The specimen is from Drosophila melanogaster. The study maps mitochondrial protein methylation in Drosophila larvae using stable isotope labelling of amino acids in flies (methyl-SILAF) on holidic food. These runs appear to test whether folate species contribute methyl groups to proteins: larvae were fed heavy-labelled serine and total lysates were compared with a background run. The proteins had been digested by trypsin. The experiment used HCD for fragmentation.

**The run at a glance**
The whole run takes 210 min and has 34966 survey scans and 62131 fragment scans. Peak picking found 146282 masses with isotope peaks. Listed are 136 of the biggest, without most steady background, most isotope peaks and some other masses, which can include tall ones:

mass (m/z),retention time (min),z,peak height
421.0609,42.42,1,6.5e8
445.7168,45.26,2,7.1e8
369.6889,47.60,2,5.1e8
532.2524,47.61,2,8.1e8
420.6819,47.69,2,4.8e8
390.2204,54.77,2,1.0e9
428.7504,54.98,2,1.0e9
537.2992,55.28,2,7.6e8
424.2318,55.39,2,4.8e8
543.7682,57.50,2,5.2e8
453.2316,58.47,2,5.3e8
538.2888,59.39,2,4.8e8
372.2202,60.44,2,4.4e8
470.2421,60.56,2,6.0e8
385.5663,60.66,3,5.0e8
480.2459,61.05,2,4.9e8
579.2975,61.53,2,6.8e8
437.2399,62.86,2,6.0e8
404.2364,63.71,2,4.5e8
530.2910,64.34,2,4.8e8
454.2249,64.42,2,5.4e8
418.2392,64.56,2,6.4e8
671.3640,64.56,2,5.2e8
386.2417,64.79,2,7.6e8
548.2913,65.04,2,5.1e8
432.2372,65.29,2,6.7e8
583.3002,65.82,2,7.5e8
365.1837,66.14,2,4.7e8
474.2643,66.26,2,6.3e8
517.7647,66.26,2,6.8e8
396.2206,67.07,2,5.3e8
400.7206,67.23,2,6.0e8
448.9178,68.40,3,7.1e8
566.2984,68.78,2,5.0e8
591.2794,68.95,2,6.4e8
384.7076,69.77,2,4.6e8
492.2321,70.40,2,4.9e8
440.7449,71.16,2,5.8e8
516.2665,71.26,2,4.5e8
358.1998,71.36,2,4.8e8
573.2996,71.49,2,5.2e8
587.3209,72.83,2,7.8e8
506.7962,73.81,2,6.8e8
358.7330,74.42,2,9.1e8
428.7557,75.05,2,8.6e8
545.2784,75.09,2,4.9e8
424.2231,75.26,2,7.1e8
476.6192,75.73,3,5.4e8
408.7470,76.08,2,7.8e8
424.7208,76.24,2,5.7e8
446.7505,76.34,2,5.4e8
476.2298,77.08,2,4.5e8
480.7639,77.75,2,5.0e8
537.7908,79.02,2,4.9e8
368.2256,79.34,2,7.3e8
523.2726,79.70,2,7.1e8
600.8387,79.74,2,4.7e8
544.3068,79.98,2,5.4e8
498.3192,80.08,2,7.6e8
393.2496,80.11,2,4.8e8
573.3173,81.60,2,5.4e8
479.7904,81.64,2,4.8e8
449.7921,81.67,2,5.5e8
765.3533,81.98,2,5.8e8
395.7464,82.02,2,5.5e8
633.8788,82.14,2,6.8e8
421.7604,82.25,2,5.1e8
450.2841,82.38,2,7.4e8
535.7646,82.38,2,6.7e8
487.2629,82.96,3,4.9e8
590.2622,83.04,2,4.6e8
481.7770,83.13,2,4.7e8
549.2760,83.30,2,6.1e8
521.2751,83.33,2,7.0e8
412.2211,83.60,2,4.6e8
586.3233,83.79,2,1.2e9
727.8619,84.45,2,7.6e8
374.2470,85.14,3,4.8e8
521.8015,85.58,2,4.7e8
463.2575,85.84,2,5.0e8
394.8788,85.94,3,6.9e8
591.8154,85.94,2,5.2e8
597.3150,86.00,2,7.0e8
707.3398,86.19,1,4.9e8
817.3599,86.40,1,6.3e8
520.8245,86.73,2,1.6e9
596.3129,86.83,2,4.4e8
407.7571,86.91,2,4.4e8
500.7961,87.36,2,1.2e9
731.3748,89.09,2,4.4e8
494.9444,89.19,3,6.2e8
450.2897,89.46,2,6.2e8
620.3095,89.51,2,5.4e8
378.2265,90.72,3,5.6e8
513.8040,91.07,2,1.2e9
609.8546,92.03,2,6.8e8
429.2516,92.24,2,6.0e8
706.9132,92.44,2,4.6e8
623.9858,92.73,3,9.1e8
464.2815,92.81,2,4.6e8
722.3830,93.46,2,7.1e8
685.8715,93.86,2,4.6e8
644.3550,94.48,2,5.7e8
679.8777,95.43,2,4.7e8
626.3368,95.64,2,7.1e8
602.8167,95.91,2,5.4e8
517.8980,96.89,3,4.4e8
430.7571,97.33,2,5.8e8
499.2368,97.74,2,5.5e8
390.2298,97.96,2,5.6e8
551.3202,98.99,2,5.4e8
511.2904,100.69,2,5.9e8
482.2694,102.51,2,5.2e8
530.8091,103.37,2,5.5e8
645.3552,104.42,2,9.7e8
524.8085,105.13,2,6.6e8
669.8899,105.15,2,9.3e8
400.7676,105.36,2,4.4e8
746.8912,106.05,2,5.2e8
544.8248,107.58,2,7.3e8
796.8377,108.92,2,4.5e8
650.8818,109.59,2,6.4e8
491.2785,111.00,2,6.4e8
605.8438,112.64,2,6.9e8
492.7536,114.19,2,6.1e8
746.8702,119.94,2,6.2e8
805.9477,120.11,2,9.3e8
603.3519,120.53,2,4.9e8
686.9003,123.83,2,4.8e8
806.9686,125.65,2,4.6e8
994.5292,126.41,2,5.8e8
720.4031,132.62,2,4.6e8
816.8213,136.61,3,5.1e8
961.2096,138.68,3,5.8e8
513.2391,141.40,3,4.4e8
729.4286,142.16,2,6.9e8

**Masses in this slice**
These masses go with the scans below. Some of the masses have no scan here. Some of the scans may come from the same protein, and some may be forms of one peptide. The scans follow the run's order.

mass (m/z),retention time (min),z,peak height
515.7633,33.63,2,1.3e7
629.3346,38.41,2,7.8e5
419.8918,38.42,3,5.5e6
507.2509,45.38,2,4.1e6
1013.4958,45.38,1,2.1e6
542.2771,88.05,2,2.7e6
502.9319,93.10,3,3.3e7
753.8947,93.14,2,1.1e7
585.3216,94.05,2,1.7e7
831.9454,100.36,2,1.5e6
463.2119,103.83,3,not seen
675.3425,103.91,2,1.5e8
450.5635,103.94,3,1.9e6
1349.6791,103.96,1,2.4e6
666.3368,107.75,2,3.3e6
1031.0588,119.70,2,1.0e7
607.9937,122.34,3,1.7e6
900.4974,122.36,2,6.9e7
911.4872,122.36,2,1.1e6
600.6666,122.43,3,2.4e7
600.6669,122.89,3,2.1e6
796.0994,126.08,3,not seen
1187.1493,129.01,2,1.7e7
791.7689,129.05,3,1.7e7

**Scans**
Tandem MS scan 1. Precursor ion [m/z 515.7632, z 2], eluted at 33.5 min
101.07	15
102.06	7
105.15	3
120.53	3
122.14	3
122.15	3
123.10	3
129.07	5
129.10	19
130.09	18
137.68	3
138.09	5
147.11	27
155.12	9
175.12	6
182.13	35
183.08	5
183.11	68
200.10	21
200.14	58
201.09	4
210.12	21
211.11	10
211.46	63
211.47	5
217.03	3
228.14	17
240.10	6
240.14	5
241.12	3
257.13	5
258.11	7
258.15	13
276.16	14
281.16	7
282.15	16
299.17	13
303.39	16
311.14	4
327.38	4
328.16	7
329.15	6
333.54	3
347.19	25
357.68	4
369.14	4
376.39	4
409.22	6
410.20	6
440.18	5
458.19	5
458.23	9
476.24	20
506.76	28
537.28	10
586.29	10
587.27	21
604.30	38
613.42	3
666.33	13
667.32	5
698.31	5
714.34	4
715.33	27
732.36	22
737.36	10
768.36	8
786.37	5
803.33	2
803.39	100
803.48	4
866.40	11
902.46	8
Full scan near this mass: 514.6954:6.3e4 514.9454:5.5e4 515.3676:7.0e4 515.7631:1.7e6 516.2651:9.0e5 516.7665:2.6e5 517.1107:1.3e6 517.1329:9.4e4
Ion assignments:
147.11: y1 +K
276.16: y2 +E
347.19: y3 +A
476.24: y4 +E
604.30: y5 +Q
732.36: y6 +Q
803.39: y7 +A
902.46: y8 +V
228.14: b2 +QV
299.17: b3 +A
129.10: y1-H2O
130.09: y1-NH3
258.15: y2-H2O
458.23: y4-H2O
586.29: y5-H2O
587.27: y5-NH3
714.34: y6-H2O
715.33: y6-NH3
357.68: y6-H2O^2
786.37: y7-NH3
210.12: b2-H2O
211.11: b2-NH3
281.16: b3-H2O
282.15: b3-NH3
409.22: b4-H2O
410.20: b4-NH3
537.28: b5-H2O
666.33: b6-H2O
737.36: b7-H2O
866.40: b8-H2O
101.07: a1
200.14: a2
506.76: p-H2O^2
183.08: internal-EA-H2O
200.10: internal-AQ
201.09: internal-EA
240.10: internal-QE-H2O
257.13: internal-QQ
258.11: internal-QE
311.14: internal-QEA-H2O
328.16: internal-AQQ
329.15: internal-QEA
458.19: internal-QEAE
102.06: immonium E
Plausible peptides:
* QVAQQEAEK (prob. 0.99)

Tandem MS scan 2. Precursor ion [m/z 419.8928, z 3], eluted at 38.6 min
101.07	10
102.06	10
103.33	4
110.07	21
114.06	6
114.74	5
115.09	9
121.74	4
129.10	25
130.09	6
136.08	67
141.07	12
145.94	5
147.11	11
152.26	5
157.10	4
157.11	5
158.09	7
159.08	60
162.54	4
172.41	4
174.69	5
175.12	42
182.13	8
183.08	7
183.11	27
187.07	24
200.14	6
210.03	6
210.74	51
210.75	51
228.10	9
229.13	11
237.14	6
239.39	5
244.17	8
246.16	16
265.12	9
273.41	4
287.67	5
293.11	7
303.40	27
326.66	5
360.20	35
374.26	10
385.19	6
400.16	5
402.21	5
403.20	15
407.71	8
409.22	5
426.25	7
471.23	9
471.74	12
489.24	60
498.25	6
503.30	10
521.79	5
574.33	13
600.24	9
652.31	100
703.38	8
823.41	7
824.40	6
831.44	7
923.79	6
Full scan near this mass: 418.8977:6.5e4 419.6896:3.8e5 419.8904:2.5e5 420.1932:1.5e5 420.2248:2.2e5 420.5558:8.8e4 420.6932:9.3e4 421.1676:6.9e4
Against scan 1, this peptide measures about 227.14 Da heavier. Shifted by that mass: that scan's y1 to 374.26 (y3 here), y2 to 503.30 (y4 here), y3 to 574.33 (y5 here), y4 to 703.38 (y6 here), y5 to 831.44 (y7 here).
Ion assignments:
175.12: y1 +R
246.16: y2 +A
374.26: y3 +K
503.30: y4 +E
574.33: y5 +A
287.67: y5^2
703.38: y6 +E
831.44: y7 +Q
157.11: y1-H2O
158.09: y1-NH3
229.13: y2-NH3
407.71: y7-NH3^2
471.74: y8-NH3^2
409.22: b4-H2O
498.25: b9-NH3^2
101.07: a1
200.14: a2
102.06: immonium E
Plausible peptides:
* QVAQQEAEKAR (prob. 0.99)

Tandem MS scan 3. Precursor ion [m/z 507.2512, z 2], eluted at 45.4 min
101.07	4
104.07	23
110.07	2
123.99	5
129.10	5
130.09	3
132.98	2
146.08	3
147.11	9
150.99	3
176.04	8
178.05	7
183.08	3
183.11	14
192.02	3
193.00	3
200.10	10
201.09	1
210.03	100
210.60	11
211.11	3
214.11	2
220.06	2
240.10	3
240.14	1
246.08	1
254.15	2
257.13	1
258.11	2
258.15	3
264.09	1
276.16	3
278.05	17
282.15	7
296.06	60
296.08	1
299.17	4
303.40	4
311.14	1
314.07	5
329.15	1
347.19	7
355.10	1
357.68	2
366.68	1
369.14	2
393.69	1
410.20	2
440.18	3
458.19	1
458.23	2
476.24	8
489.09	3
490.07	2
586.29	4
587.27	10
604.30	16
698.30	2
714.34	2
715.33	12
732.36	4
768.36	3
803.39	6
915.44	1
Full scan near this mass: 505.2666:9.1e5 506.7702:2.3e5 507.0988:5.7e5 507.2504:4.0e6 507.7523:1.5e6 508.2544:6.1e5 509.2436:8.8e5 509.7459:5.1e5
Relative to scan 1, the neutral mass is about 17.02 Da lighter. Shared peaks include scan 1's y1, y2, y3, y4, y5, y6 and y7. Moved by the same mass: scan 1's b2 to 211.11, b3 to 282.15.
Ion assignments:
147.11: y1 +K
276.16: y2 +E
347.19: y3 +A
476.24: y4 +E
604.30: y5 +Q
732.36: y6 +Q
366.68: y6^2
803.39: y7 +A
211.11: b2 +[Gln->pyro-Glu]-QV
282.15: b3 +A
410.20: b4 +Q
129.10: y1-H2O
130.09: y1-NH3
258.15: y2-H2O
458.23: y4-H2O
586.29: y5-H2O
587.27: y5-NH3
714.34: y6-H2O
715.33: y6-NH3
357.68: y6-H2O^2
393.69: y7-NH3^2
183.11: a2
254.15: a3
299.17: internal-VAQ
311.14: internal-QEA-H2O
329.15: internal-QEA
458.19: internal-QEAE
101.07: immonium Q
Plausible peptides:
* [Gln->pyro-Glu]-QVAQQEAEK (prob. 0.99)

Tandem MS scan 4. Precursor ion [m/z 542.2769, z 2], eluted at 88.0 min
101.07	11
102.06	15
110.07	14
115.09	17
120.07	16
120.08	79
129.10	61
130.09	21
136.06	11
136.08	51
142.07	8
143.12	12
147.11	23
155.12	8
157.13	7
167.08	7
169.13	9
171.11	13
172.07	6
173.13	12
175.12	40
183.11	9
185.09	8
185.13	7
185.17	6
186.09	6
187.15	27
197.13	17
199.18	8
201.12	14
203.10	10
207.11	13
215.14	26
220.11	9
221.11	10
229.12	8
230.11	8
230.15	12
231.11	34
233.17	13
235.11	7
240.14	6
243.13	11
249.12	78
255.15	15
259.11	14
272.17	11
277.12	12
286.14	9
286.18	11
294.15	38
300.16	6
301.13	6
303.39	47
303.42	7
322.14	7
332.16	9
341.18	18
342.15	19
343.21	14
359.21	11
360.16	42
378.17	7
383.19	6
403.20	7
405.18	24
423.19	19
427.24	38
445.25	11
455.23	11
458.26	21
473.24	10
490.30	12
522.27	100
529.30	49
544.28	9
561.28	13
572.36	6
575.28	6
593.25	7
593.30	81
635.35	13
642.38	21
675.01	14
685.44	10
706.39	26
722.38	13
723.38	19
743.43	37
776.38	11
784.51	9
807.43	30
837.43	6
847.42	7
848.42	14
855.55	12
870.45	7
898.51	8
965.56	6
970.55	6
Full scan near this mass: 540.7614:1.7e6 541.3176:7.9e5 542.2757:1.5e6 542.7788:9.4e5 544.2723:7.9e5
Ion assignments:
147.11: y1 +K
294.15: y2 +M[Oxidation]
423.19: y3 +E
522.27: y4 +V
593.30: y5 +A
706.39: y6 +L
807.43: y7 +T
277.12: b2 +EF
378.17: b3 +T
129.10: y1-H2O
130.09: y1-NH3
230.15: y2-CH4SO
405.18: y3-H2O
458.26: y4-CH4SO
529.30: y5-CH4SO
575.28: y5-H2O
642.38: y6-CH4SO
743.43: y7-CH4SO
259.11: b2-H2O
360.16: b3-H2O
473.24: b4-H2O
544.28: b5-H2O
102.06: a1
249.12: a2
286.18: internal-TLA
300.16: internal-AVE
120.08: immonium F
Plausible peptides:
* EFTLAVEM[Oxidation]K (prob. 0.99)

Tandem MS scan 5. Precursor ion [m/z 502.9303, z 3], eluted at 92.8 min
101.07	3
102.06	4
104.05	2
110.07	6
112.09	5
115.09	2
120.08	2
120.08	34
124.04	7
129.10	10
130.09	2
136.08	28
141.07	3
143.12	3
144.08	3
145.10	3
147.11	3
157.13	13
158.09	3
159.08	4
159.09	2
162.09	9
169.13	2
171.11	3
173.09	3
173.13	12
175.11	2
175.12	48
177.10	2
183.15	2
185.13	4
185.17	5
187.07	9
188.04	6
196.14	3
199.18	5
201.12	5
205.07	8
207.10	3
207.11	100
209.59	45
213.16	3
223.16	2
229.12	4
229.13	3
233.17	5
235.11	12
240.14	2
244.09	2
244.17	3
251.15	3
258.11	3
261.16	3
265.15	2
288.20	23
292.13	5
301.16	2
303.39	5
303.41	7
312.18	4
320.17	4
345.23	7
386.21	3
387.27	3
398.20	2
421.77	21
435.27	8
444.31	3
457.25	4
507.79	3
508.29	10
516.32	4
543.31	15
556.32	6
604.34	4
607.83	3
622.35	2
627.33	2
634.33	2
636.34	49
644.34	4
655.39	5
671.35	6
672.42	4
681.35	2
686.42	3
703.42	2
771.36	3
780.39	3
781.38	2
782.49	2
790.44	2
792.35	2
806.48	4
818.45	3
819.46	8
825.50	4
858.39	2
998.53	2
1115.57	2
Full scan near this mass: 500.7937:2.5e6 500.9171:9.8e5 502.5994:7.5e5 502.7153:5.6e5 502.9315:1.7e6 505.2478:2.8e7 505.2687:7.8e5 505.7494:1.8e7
Ion assignments:
175.12: y1 +R
444.31: y3 +LR
672.42: y5 +VE
421.77: y7^2 +GL
507.79: y9^2 +GD
543.31: y10^2 +A
607.83: y11^2 +E
636.34: y12^2 +G
235.11: b2 +SF
292.13: b3 +G
158.09: y1-NH3
556.32: y4-NH3
655.39: y5-NH3
825.50: y7-NH3
627.33: y12-H2O^2
207.11: a2
143.12: internal-GL-CO
159.08: internal-GE-CO
171.11: internal-GL
185.17: internal-LV-CO
187.07: internal-GE
201.12: internal-VE-CO
213.16: internal-LV
229.12: internal-VE
244.09: internal-AGD
258.11: internal-GEA
102.06: immonium E
112.09: immonium R-NH3
120.08: immonium F
508.29: y9^2 iso1
Plausible peptides:
* SFGEAGDGLVELRR at M+1 (prob. 0.99)

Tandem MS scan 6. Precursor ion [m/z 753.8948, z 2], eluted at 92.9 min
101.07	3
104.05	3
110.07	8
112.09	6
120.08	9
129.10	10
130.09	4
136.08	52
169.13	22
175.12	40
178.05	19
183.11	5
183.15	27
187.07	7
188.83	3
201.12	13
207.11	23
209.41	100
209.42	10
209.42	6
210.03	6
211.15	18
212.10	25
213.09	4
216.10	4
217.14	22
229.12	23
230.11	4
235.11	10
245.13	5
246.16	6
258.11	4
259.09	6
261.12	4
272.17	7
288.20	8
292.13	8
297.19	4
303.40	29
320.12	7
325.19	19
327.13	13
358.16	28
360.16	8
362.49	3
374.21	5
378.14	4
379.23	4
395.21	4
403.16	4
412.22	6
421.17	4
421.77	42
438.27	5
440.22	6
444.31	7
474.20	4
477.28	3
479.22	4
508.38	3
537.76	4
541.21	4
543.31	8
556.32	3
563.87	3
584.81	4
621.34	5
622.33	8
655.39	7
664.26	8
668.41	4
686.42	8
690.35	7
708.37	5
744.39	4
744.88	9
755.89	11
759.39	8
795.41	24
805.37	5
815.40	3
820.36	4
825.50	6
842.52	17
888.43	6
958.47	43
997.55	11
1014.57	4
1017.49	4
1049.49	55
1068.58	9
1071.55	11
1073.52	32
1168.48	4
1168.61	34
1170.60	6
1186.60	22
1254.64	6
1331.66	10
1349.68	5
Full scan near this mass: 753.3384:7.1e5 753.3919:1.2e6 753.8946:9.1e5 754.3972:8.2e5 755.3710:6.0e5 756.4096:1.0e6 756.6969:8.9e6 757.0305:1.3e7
Ion assignments:
175.12: y1 +R
444.31: y3 +LR
842.52: y7
421.77: y7^2
1014.57: y9 +GD
543.31: y10^2 +A
235.11: b2 +SF
292.13: b3 +G
421.17: b4 +E
664.26: b7 +AGD
1331.66: b13
556.32: y4-NH3
655.39: y5-NH3
825.50: y7-NH3
997.55: y9-NH3
1068.58: y10-NH3
1254.64: y12-NH3
403.16: b4-H2O
474.20: b5-H2O
207.11: a2
744.39: p-H2O^2
744.88: p-NH3^2
258.11: internal-GEA
112.09: immonium R-NH3
120.08: immonium F
Plausible peptides:
* SFGEAGDGLVELRR at M+1 (prob. 0.99)

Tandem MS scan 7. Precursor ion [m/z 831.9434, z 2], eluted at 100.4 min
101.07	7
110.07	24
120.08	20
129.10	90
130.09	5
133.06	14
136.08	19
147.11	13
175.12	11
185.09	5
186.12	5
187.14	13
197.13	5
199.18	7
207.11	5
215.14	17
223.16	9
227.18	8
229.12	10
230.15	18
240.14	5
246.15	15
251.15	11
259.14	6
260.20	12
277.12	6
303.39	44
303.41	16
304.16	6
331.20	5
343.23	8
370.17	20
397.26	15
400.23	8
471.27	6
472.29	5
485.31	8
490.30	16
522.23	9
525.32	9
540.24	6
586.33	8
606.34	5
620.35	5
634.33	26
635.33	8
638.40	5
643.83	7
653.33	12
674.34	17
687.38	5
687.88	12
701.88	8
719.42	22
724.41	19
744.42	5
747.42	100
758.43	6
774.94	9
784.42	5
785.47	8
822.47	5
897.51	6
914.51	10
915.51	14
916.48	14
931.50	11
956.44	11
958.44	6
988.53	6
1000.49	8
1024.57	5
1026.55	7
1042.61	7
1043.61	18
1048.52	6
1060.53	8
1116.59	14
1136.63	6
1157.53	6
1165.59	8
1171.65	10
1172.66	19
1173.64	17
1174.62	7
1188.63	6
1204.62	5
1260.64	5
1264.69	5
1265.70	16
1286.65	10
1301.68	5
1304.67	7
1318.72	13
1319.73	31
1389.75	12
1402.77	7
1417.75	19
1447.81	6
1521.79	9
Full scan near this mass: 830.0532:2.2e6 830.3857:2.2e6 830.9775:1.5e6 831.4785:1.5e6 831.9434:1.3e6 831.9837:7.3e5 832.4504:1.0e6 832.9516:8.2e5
Ion assignments:
133.06: y1 +N
246.15: y2 +L
916.48: y9
400.23: b4
471.27: b5 +A
634.33: b6 +Y
747.42: b7 +L
931.50: b9 +PS
988.53: b10 +G
1116.59: b11 +Q
1304.67: b13 +ST
1417.75: b14 +L
229.12: y2-NH3
1174.62: y11-H2O
1286.65: b13-H2O
643.83: b13-H2O^2
606.34: a6
719.42: a7
1389.75: a14
370.17: internal-PSGQ
101.07: immonium Q
136.08: immonium Y
Plausible peptides:
* SRGVAYLPSGQSTLLN (prob. 0.90)

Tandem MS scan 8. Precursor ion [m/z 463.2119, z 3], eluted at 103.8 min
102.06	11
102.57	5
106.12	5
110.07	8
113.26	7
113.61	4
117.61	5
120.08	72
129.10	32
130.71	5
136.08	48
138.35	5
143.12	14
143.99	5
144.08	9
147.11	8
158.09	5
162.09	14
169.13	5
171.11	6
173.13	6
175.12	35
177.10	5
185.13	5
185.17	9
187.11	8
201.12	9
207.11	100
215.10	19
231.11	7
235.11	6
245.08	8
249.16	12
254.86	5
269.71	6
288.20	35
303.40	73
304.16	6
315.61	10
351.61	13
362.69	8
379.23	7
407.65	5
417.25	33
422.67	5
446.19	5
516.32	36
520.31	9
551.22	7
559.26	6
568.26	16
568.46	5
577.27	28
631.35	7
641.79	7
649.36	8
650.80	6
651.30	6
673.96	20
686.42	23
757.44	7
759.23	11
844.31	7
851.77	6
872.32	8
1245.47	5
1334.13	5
Ion assignments:
175.12: y1 +R
288.20: y2 +L
417.25: y3 +E
516.32: y4 +V
686.42: y6 +GL
577.27: y11^2
650.80: y12^2 +F
235.11: b2 +SF
759.23: b8
872.32: b9 +L
158.09: y1-NH3
568.26: y11-H2O^2
641.79: y12-H2O^2
207.11: a2
844.31: a9
143.12: internal-GL-CO
171.11: internal-GL
102.06: immonium E
120.08: immonium F
651.30: y12^2 iso1
Plausible peptides:
* SFGEAGDGLVELR and a calcium ion in place of two protons (+37.947 Da), position not fixed by the fragments (prob. 0.90)

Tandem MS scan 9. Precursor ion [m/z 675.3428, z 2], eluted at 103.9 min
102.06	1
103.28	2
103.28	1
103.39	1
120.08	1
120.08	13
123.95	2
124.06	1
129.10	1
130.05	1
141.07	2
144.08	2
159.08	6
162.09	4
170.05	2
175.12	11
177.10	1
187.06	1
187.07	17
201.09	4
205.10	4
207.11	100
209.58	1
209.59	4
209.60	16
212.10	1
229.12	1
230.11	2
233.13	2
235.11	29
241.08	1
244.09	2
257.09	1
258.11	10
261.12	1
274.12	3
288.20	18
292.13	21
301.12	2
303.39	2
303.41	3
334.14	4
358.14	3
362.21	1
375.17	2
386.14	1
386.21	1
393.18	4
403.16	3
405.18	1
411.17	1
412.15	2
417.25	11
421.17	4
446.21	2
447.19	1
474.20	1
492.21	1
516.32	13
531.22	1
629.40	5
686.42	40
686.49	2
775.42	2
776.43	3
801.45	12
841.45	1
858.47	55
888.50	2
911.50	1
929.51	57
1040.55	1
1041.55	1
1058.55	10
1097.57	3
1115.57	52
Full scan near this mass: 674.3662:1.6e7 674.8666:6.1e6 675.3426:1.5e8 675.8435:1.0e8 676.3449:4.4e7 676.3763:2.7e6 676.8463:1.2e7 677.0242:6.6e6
Compared with scan 8, the neutral mass is about 37.94 Da lighter. The peaks in common include scan 8's b2, y1, y2, y3, y4 and y6.
Ion assignments:
175.12: y1 +R
288.20: y2 +L
417.25: y3 +E
516.32: y4 +V
629.40: y5 +L
686.42: y6 +G
801.45: y7 +D
858.47: y8 +G
929.51: y9 +A
1058.55: y10 +E
1115.57: y11 +G
235.11: b2 +SF
292.13: b3 +G
421.17: b4 +E
492.21: b5 +A
911.50: y9-H2O
1040.55: y10-H2O
1097.57: y11-H2O
274.12: b3-H2O
403.16: b4-H2O
474.20: b5-H2O
531.22: b6-H2O
207.11: a2
393.18: a4
159.08: internal-GE-CO
177.10: internal-FG-CO
187.07: internal-GE
201.09: internal-EA
205.10: internal-FG
229.12: internal-VE
244.09: internal-AGD
258.11: internal-GEA
334.14: internal-FGE
405.18: internal-FGEA
102.06: immonium E
120.08: immonium F
1041.55: y10-H2O iso1
Plausible peptides:
* SFGEAGDGLVELR (prob. 0.99)

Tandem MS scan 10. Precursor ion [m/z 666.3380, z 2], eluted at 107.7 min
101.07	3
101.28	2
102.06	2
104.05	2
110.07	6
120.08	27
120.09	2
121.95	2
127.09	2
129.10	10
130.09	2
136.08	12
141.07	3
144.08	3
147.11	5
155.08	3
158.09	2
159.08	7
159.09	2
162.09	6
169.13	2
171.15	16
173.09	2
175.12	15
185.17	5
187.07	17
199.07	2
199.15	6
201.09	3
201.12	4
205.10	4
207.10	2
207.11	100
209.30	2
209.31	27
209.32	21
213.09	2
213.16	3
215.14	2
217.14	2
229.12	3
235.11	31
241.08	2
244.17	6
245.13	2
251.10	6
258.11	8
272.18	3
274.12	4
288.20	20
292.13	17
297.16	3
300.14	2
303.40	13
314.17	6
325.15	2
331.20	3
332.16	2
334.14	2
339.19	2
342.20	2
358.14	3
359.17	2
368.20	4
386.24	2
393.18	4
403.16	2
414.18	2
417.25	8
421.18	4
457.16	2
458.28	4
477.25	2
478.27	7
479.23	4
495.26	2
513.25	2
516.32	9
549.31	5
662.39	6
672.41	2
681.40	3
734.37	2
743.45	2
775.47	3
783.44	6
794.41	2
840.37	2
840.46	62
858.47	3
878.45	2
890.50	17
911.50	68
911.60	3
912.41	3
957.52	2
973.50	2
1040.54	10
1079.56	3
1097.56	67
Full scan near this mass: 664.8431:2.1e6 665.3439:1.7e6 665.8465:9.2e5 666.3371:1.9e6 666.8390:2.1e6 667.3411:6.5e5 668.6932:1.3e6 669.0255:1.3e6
Against scan 9, the neutral mass is about 18.01 Da lighter. Shared peaks include that scan's b2, b3, b4, y1, y2, y3 and y4. Shifted by that mass: scan 9's y7 to 783.44, y8 to 840.46, y9 to 911.50, y10 to 1040.54, y11 to 1097.56.
Ion assignments:
175.12: y1 +R
288.20: y2 +L
417.25: y3 +E
516.32: y4 +V
783.44: y7 +D[Dehydrated]GL
840.46: y8 +G
911.50: y9 +A
1040.54: y10 +E
1097.56: y11 +G
235.11: b2 +SF
292.13: b3 +G
421.18: b4 +E
158.09: y1-NH3
1079.56: y11-H2O
274.12: b3-H2O
403.16: b4-H2O
207.11: a2
393.18: a4
159.08: internal-GE-CO
173.09: internal-EA-CO
185.17: internal-LV-CO
187.07: internal-GE
201.09: internal-EA
201.12: internal-VE-CO
205.10: internal-FG
213.16: internal-LV
229.12: internal-VE
258.11: internal-GEA
325.15: internal-GD[Dehydrated]GL
334.14: internal-FGE
342.20: internal-LVE
102.06: immonium E
120.08: immonium F
Plausible peptides:
* SFGEAGD[Dehydrated]GLVELR (prob. 0.85)

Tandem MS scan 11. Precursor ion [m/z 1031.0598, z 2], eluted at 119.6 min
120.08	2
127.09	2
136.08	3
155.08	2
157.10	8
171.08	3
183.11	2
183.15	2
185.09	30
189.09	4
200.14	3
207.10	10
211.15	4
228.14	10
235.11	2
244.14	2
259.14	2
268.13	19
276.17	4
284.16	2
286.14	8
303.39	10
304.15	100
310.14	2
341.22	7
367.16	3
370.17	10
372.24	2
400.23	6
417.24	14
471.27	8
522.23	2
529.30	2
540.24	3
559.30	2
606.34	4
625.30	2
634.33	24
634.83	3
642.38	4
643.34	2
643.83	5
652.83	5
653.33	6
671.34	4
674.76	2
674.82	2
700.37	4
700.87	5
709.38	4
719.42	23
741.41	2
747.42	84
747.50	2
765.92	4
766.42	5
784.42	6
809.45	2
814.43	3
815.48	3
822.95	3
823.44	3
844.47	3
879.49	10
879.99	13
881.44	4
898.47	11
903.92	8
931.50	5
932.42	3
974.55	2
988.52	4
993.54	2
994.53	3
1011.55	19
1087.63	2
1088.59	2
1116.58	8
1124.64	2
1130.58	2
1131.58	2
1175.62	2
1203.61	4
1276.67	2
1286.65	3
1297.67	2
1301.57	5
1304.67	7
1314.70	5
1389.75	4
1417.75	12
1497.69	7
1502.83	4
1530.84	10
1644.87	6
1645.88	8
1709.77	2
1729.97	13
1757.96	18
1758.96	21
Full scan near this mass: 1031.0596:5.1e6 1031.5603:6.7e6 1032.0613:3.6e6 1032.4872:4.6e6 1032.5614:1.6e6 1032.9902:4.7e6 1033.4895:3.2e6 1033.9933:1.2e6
Relative to scan 7, this peptide measures about 398.23 Da heavier. Shared peaks include scan 7's b5, b6, b7, b9, b10, b11, b13 and b14. Shifted by that mass: that scan's y9 to 1314.70 (y13 here).
Ion assignments:
207.10: y2 +ST
304.15: y3 +P
417.24: y4 +L
1314.70: y13
244.14: b2 +SR
400.23: b4 +GV
471.27: b5 +A
634.33: b6 +Y
747.42: b7 +L
844.47: b8 +P
931.50: b9 +S
988.52: b10 +G
1116.58: b11 +Q
1203.61: b12 +S
1304.67: b13 +T
652.83: b13^2
1417.75: b14 +L
709.38: b14^2
1530.84: b15 +L
765.92: b15^2
1644.87: b16 +N
822.95: b16^2
1757.96: b17 +L
879.49: b17^2
189.09: y2-H2O
286.14: y3-H2O
1297.67: y13-NH3
1286.65: b13-H2O
643.83: b13-H2O^2
700.37: b14-H2O^2
814.43: b16-NH3^2
372.24: a4
606.34: a6
719.42: a7
1088.59: a11
1175.62: a12
1276.67: a13
1389.75: a14
1502.83: a15
1729.97: a17
157.10: internal-GV
183.15: internal-LP-CO
185.09: internal-PS
200.14: internal-LN-CO
211.15: internal-LP
228.14: internal-LN
235.11: internal-AY
341.22: internal-LLN
370.17: internal-PSGQ
136.08: immonium Y
653.33: b13^2 iso1
700.87: b14-H2O^2 iso1
766.42: b15^2 iso1
823.44: b16^2 iso1
879.99: b17^2 iso1
1645.88: b16 iso1
1758.96: b17 iso1
Plausible peptides:
* SRGVAYLPSGQSTLLNLPST (prob. 0.99)

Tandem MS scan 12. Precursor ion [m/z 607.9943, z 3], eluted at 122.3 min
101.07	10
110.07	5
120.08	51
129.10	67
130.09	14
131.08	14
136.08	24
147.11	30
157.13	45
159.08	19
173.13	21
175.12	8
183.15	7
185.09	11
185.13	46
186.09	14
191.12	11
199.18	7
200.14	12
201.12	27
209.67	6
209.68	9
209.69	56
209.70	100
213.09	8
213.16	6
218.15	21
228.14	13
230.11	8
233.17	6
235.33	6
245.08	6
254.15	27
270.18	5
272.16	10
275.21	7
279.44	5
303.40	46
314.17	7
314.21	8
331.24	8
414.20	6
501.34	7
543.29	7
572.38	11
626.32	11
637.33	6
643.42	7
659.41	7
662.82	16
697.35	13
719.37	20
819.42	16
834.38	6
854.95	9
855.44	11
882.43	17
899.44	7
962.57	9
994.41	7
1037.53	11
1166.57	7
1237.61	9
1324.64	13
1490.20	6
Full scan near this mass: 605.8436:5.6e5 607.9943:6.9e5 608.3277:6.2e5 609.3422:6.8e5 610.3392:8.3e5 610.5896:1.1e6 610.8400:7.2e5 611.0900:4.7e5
Ion assignments:
147.11: y1 +K
218.15: y2 +A
331.24: y3 +L
501.34: y5 +GL
572.38: y6 +A
643.42: y7 +A
1037.53: y11
1166.57: y12 +E
1237.61: y13 +A
1324.64: y14 +S
662.82: y14^2
719.37: y15^2 +I
819.42: y17^2 +SI
854.95: y18^2 +A
185.13: b2 +LA
272.16: b3 +S
129.10: y1-H2O
130.09: y1-NH3
200.14: y2-H2O
201.12: y2-NH3
314.21: y3-NH3
254.15: b3-H2O
157.13: a2
855.44: y18^2 iso1
Plausible peptides:
* LASIISAEGDAEAAGLLAK, carrying a sodium ion in place of a proton (+21.982 Da) at an undetermined site (prob. 0.90)

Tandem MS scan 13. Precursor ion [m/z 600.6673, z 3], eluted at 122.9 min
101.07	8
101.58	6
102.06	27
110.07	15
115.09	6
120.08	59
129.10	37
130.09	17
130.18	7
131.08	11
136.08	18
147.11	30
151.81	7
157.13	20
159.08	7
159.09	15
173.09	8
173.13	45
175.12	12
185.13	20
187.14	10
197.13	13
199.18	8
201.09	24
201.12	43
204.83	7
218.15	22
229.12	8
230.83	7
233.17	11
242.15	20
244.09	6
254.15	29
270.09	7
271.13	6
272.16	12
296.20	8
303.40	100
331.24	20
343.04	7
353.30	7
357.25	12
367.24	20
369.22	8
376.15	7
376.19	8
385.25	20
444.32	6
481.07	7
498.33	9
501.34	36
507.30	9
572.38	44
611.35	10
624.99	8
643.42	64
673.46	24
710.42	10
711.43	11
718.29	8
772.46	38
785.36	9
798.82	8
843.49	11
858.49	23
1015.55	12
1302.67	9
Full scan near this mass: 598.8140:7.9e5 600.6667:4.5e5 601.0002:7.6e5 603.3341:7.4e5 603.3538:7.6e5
Compared with scan 12, the neutral mass is about 21.98 Da lighter. Shared peaks include scan 12's b2, b3, y1, y2, y3, y5, y6 and y7. Moved by the same mass: scan 12's y11 to 1015.55, y14 to 1302.67.
Ion assignments:
147.11: y1 +K
218.15: y2 +A
331.24: y3 +L
444.32: y4 +L
501.34: y5 +G
572.38: y6 +A
643.42: y7 +A
772.46: y8 +E
843.49: y9 +A
1015.55: y11 +GD
1302.67: y14 +SAE
185.13: b2 +LA
272.16: b3 +S
385.25: b4 +I
498.33: b5 +I
129.10: y1-H2O
130.09: y1-NH3
201.12: y2-NH3
254.15: b3-H2O
367.24: b4-H2O
157.13: a2
357.25: a4
131.08: internal-AS-CO
159.08: internal-AS
173.09: internal-AE-CO
201.09: internal-AE
242.15: internal-AGL
244.09: internal-GDA
102.06: immonium E
Plausible peptides:
* LASIISAEGDAEAAGLLAK (prob. 0.99)

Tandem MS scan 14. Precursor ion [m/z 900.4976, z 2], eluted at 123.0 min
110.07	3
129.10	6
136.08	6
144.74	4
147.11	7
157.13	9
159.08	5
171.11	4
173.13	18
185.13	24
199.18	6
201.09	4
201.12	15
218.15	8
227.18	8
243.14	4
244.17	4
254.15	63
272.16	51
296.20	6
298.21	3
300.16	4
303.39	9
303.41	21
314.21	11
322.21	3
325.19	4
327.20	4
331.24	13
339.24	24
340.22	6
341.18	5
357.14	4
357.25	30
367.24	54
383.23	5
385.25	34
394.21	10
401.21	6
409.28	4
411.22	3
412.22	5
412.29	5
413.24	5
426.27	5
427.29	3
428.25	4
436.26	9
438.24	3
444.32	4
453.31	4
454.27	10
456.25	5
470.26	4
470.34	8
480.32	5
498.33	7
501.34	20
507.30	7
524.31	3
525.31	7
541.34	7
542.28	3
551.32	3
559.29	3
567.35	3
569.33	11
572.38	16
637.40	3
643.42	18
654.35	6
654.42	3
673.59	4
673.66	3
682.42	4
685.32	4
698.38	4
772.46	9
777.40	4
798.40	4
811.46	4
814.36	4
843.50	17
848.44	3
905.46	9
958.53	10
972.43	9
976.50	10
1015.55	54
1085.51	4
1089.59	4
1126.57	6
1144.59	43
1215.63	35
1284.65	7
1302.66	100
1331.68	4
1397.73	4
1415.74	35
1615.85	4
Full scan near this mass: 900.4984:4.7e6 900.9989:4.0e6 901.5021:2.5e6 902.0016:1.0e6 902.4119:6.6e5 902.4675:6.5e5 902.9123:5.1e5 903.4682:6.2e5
The same neutral mass as scan 13, in a different charge state and at about the same time. Shared peaks include scan 13's y4, y5, y6, y7, y8, y9, y11 and y14.
Ion assignments:
147.11: y1 +K
218.15: y2 +A
331.24: y3 +L
444.32: y4 +L
501.34: y5 +G
572.38: y6 +A
643.42: y7 +A
772.46: y8 +E
843.50: y9 +A
958.53: y10 +D
1015.55: y11 +G
1144.59: y12 +E
1215.63: y13 +A
1302.66: y14 +S
1415.74: y15 +I
1615.85: y17 +SI
185.13: b2 +LA
272.16: b3 +S
385.25: b4 +I
498.33: b5 +I
129.10: y1-H2O
201.12: y2-NH3
314.21: y3-NH3
427.29: y4-NH3
1126.57: y12-H2O
1284.65: y14-H2O
1397.73: y15-H2O
254.15: b3-H2O
367.24: b4-H2O
480.32: b5-H2O
567.35: b6-H2O
157.13: a2
244.17: a3
357.25: a4
470.34: a5
159.08: internal-AS
171.11: internal-GL
199.18: internal-II-CO
201.09: internal-AE
227.18: internal-II
298.21: internal-LLA
401.21: internal-ISAE
Plausible peptides:
* LASIISAEGDAEAAGLLAK (prob. 0.99)

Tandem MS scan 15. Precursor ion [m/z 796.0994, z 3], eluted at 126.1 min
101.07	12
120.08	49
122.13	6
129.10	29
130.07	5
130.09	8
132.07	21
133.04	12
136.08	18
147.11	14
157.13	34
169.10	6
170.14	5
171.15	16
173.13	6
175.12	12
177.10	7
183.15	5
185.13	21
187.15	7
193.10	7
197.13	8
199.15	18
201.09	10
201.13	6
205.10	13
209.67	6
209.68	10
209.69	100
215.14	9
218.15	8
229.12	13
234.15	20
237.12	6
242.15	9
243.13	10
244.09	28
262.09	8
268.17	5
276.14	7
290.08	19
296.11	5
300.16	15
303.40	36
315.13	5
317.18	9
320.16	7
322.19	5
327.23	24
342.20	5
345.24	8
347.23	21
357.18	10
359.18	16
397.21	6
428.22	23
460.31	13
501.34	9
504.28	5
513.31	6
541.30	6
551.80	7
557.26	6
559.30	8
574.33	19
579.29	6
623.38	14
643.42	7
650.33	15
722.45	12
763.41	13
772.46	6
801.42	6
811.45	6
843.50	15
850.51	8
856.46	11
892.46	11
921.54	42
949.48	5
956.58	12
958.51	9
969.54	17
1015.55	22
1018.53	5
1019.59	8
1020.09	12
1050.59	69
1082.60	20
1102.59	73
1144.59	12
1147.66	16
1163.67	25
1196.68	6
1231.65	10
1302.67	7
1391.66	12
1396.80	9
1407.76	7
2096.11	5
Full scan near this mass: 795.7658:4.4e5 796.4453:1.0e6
Ion assignments:
147.11: y1 +K
218.15: y2 +A
501.34: y5 +GLL
643.42: y7 +AA
772.46: y8 +E
843.50: y9 +A
958.51: y10 +D
1015.55: y11 +G
1144.59: y12 +E
1302.67: y14 +SA
201.09: b2 +AE
856.46: b8
969.54: b9 +I
129.10: y1-H2O
130.09: y1-NH3
201.13: y2-NH3
1018.53: b21-H2O^2
101.07: immonium Q
Plausible peptides:
* AEQQKLASIISAEGDAEAAGLLAK at M+2 (prob. 0.90)

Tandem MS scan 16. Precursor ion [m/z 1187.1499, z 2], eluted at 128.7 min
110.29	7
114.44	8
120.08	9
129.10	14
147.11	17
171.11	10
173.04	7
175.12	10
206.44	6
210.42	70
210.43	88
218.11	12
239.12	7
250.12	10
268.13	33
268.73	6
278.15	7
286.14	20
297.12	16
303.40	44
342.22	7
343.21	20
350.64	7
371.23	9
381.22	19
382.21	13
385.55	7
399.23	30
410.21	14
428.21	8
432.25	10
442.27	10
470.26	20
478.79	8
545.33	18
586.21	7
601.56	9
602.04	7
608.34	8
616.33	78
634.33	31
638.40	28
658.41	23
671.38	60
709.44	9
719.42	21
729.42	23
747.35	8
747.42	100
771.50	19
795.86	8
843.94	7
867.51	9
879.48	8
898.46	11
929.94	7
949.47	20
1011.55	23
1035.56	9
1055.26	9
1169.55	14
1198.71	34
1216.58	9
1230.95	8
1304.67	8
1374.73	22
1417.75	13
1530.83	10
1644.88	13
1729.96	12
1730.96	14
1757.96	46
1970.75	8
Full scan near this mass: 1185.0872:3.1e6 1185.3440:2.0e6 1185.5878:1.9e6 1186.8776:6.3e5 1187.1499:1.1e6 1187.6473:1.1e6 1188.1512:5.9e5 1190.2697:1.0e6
Relative to scan 11, the neutral mass is about 312.18 Da heavier. The peaks in common include scan 11's b6, b7, b13, b14, b15, b16, b17 and b17^2. Moved by the same mass: scan 11's y3 to 616.33 (y6 here), y4 to 729.42 (y7 here).
Ion assignments:
218.11: y2 +AQ
432.25: y4 +TI
616.33: y6 +PS
729.42: y7 +L
634.33: b6
747.42: b7 +L
1304.67: b13
1417.75: b14 +L
1530.83: b15 +L
1644.88: b16 +N
1757.96: b17 +L
879.48: b17^2
719.42: a7
1729.96: a17
268.13: internal-PST-H2O
286.14: internal-PST
399.23: internal-LPST
442.27: internal-TLLN
470.26: internal-PSTIA
1730.96: a17 iso1
Plausible peptides:
* SRGVAYLPSGQSTLLNLPSTIAQ (prob. 0.90)

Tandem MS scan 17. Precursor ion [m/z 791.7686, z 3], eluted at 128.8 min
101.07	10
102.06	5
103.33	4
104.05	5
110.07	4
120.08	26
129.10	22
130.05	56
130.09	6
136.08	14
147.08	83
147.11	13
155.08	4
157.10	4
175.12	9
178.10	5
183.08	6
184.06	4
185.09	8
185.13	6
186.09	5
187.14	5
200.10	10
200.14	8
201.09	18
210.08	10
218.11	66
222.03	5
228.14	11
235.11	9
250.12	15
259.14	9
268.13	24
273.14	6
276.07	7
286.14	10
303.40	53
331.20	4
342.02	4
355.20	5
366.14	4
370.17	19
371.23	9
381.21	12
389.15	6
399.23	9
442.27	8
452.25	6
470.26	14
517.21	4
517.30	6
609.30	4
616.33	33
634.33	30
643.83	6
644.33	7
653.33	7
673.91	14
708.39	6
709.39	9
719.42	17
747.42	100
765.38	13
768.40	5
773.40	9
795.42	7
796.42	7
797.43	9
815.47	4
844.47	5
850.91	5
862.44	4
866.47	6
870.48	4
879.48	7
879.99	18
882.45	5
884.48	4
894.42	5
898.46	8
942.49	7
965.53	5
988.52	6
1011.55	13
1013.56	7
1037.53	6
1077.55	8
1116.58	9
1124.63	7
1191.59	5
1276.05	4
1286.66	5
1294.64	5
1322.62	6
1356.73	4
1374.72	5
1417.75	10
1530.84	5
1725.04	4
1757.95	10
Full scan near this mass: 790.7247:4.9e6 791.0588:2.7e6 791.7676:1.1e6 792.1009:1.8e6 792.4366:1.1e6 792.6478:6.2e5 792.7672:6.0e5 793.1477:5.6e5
Same neutral mass as scan 16, at another charge and at about the same time. Shared peaks include scan 16's b6, b7, b14, b15, b17, b17^2, y2 and y6.
Ion assignments:
147.08: y1 +Q
218.11: y2 +A
331.20: y3 +I
616.33: y6 +PST
634.33: b6
747.42: b7 +L
844.47: b8 +P
988.52: b10 +SG
1116.58: b11 +Q
1417.75: b14 +STL
1530.84: b15 +L
1757.95: b17 +NL
879.48: b17^2
130.05: y1-NH3
200.10: y2-H2O
201.09: y2-NH3
1286.66: b13-H2O
643.83: b13-H2O^2
870.48: b17-H2O^2
719.42: a7
129.10: internal-GV-CO
157.10: internal-GV
185.09: internal-PS
185.13: internal-IA
186.09: internal-GQ
200.14: internal-LN-CO
228.14: internal-LN
235.11: internal-AY
268.13: internal-PST-H2O
286.14: internal-PST
355.20: internal-LPSG
370.17: internal-PSGQ
399.23: internal-LPST
442.27: internal-TLLN
470.26: internal-PSTIA
101.07: immonium Q
136.08: immonium Y
644.33: b13-H2O^2 iso1
Plausible peptides:
* SRGVAYLPSGQSTLLNLPSTIAQ (prob. 0.99)

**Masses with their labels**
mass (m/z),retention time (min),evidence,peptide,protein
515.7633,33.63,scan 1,QVAQQEAEK,Phb1
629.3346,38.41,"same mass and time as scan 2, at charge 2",QVAQQEAEKAR,Phb1
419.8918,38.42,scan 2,QVAQQEAEKAR,Phb1
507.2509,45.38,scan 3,[Gln->pyro-Glu]-QVAQQEAEK,Phb1
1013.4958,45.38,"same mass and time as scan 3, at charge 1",[Gln->pyro-Glu]-QVAQQEAEK,Phb1
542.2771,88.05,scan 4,EFTLAVEM[Oxidation]K,Phb1
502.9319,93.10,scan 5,SFGEAGDGLVELRR at M+1,Phb1
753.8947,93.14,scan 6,SFGEAGDGLVELRR at M+1,Phb1
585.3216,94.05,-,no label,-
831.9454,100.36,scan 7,SRGVAYLPSGQSTLLN,Phb1
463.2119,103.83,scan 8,"SFGEAGDGLVELR, carrying a calcium ion in place of two protons (+37.947 Da) at an undetermined site",Phb1
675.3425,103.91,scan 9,SFGEAGDGLVELR,Phb1
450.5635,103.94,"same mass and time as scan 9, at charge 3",SFGEAGDGLVELR,Phb1
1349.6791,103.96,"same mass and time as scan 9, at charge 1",SFGEAGDGLVELR,Phb1
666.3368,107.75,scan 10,SFGEAGD[Dehydrated]GLVELR,Phb1
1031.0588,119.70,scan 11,SRGVAYLPSGQSTLLNLPST,Phb1
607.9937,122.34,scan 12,"LASIISAEGDAEAAGLLAK and a sodium ion in place of a proton (+21.982 Da), position not fixed by the fragments",Phb1
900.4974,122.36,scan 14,LASIISAEGDAEAAGLLAK,Phb1
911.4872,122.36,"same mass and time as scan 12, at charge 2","LASIISAEGDAEAAGLLAK plus a sodium ion in place of a proton (+21.982 Da), site not determined",Phb1
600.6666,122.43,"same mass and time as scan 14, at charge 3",LASIISAEGDAEAAGLLAK,Phb1
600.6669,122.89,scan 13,LASIISAEGDAEAAGLLAK,Phb1
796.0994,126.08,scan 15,AEQQKLASIISAEGDAEAAGLLAK at M+2,Phb1
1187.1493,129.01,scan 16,SRGVAYLPSGQSTLLNLPSTIAQ,Phb1
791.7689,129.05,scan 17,SRGVAYLPSGQSTLLNLPSTIAQ,Phb1

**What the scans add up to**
- Scans 1, 2, 3, 4, 5, 6, 7, 8, 9, 10, 11, 12, 13, 14, 15, 16 and 17: 10 peptides of Prohibitin 1 (Phb1, P24156). These scans cover residues 178-197, 203-240 and 254-276 of its 276 residues.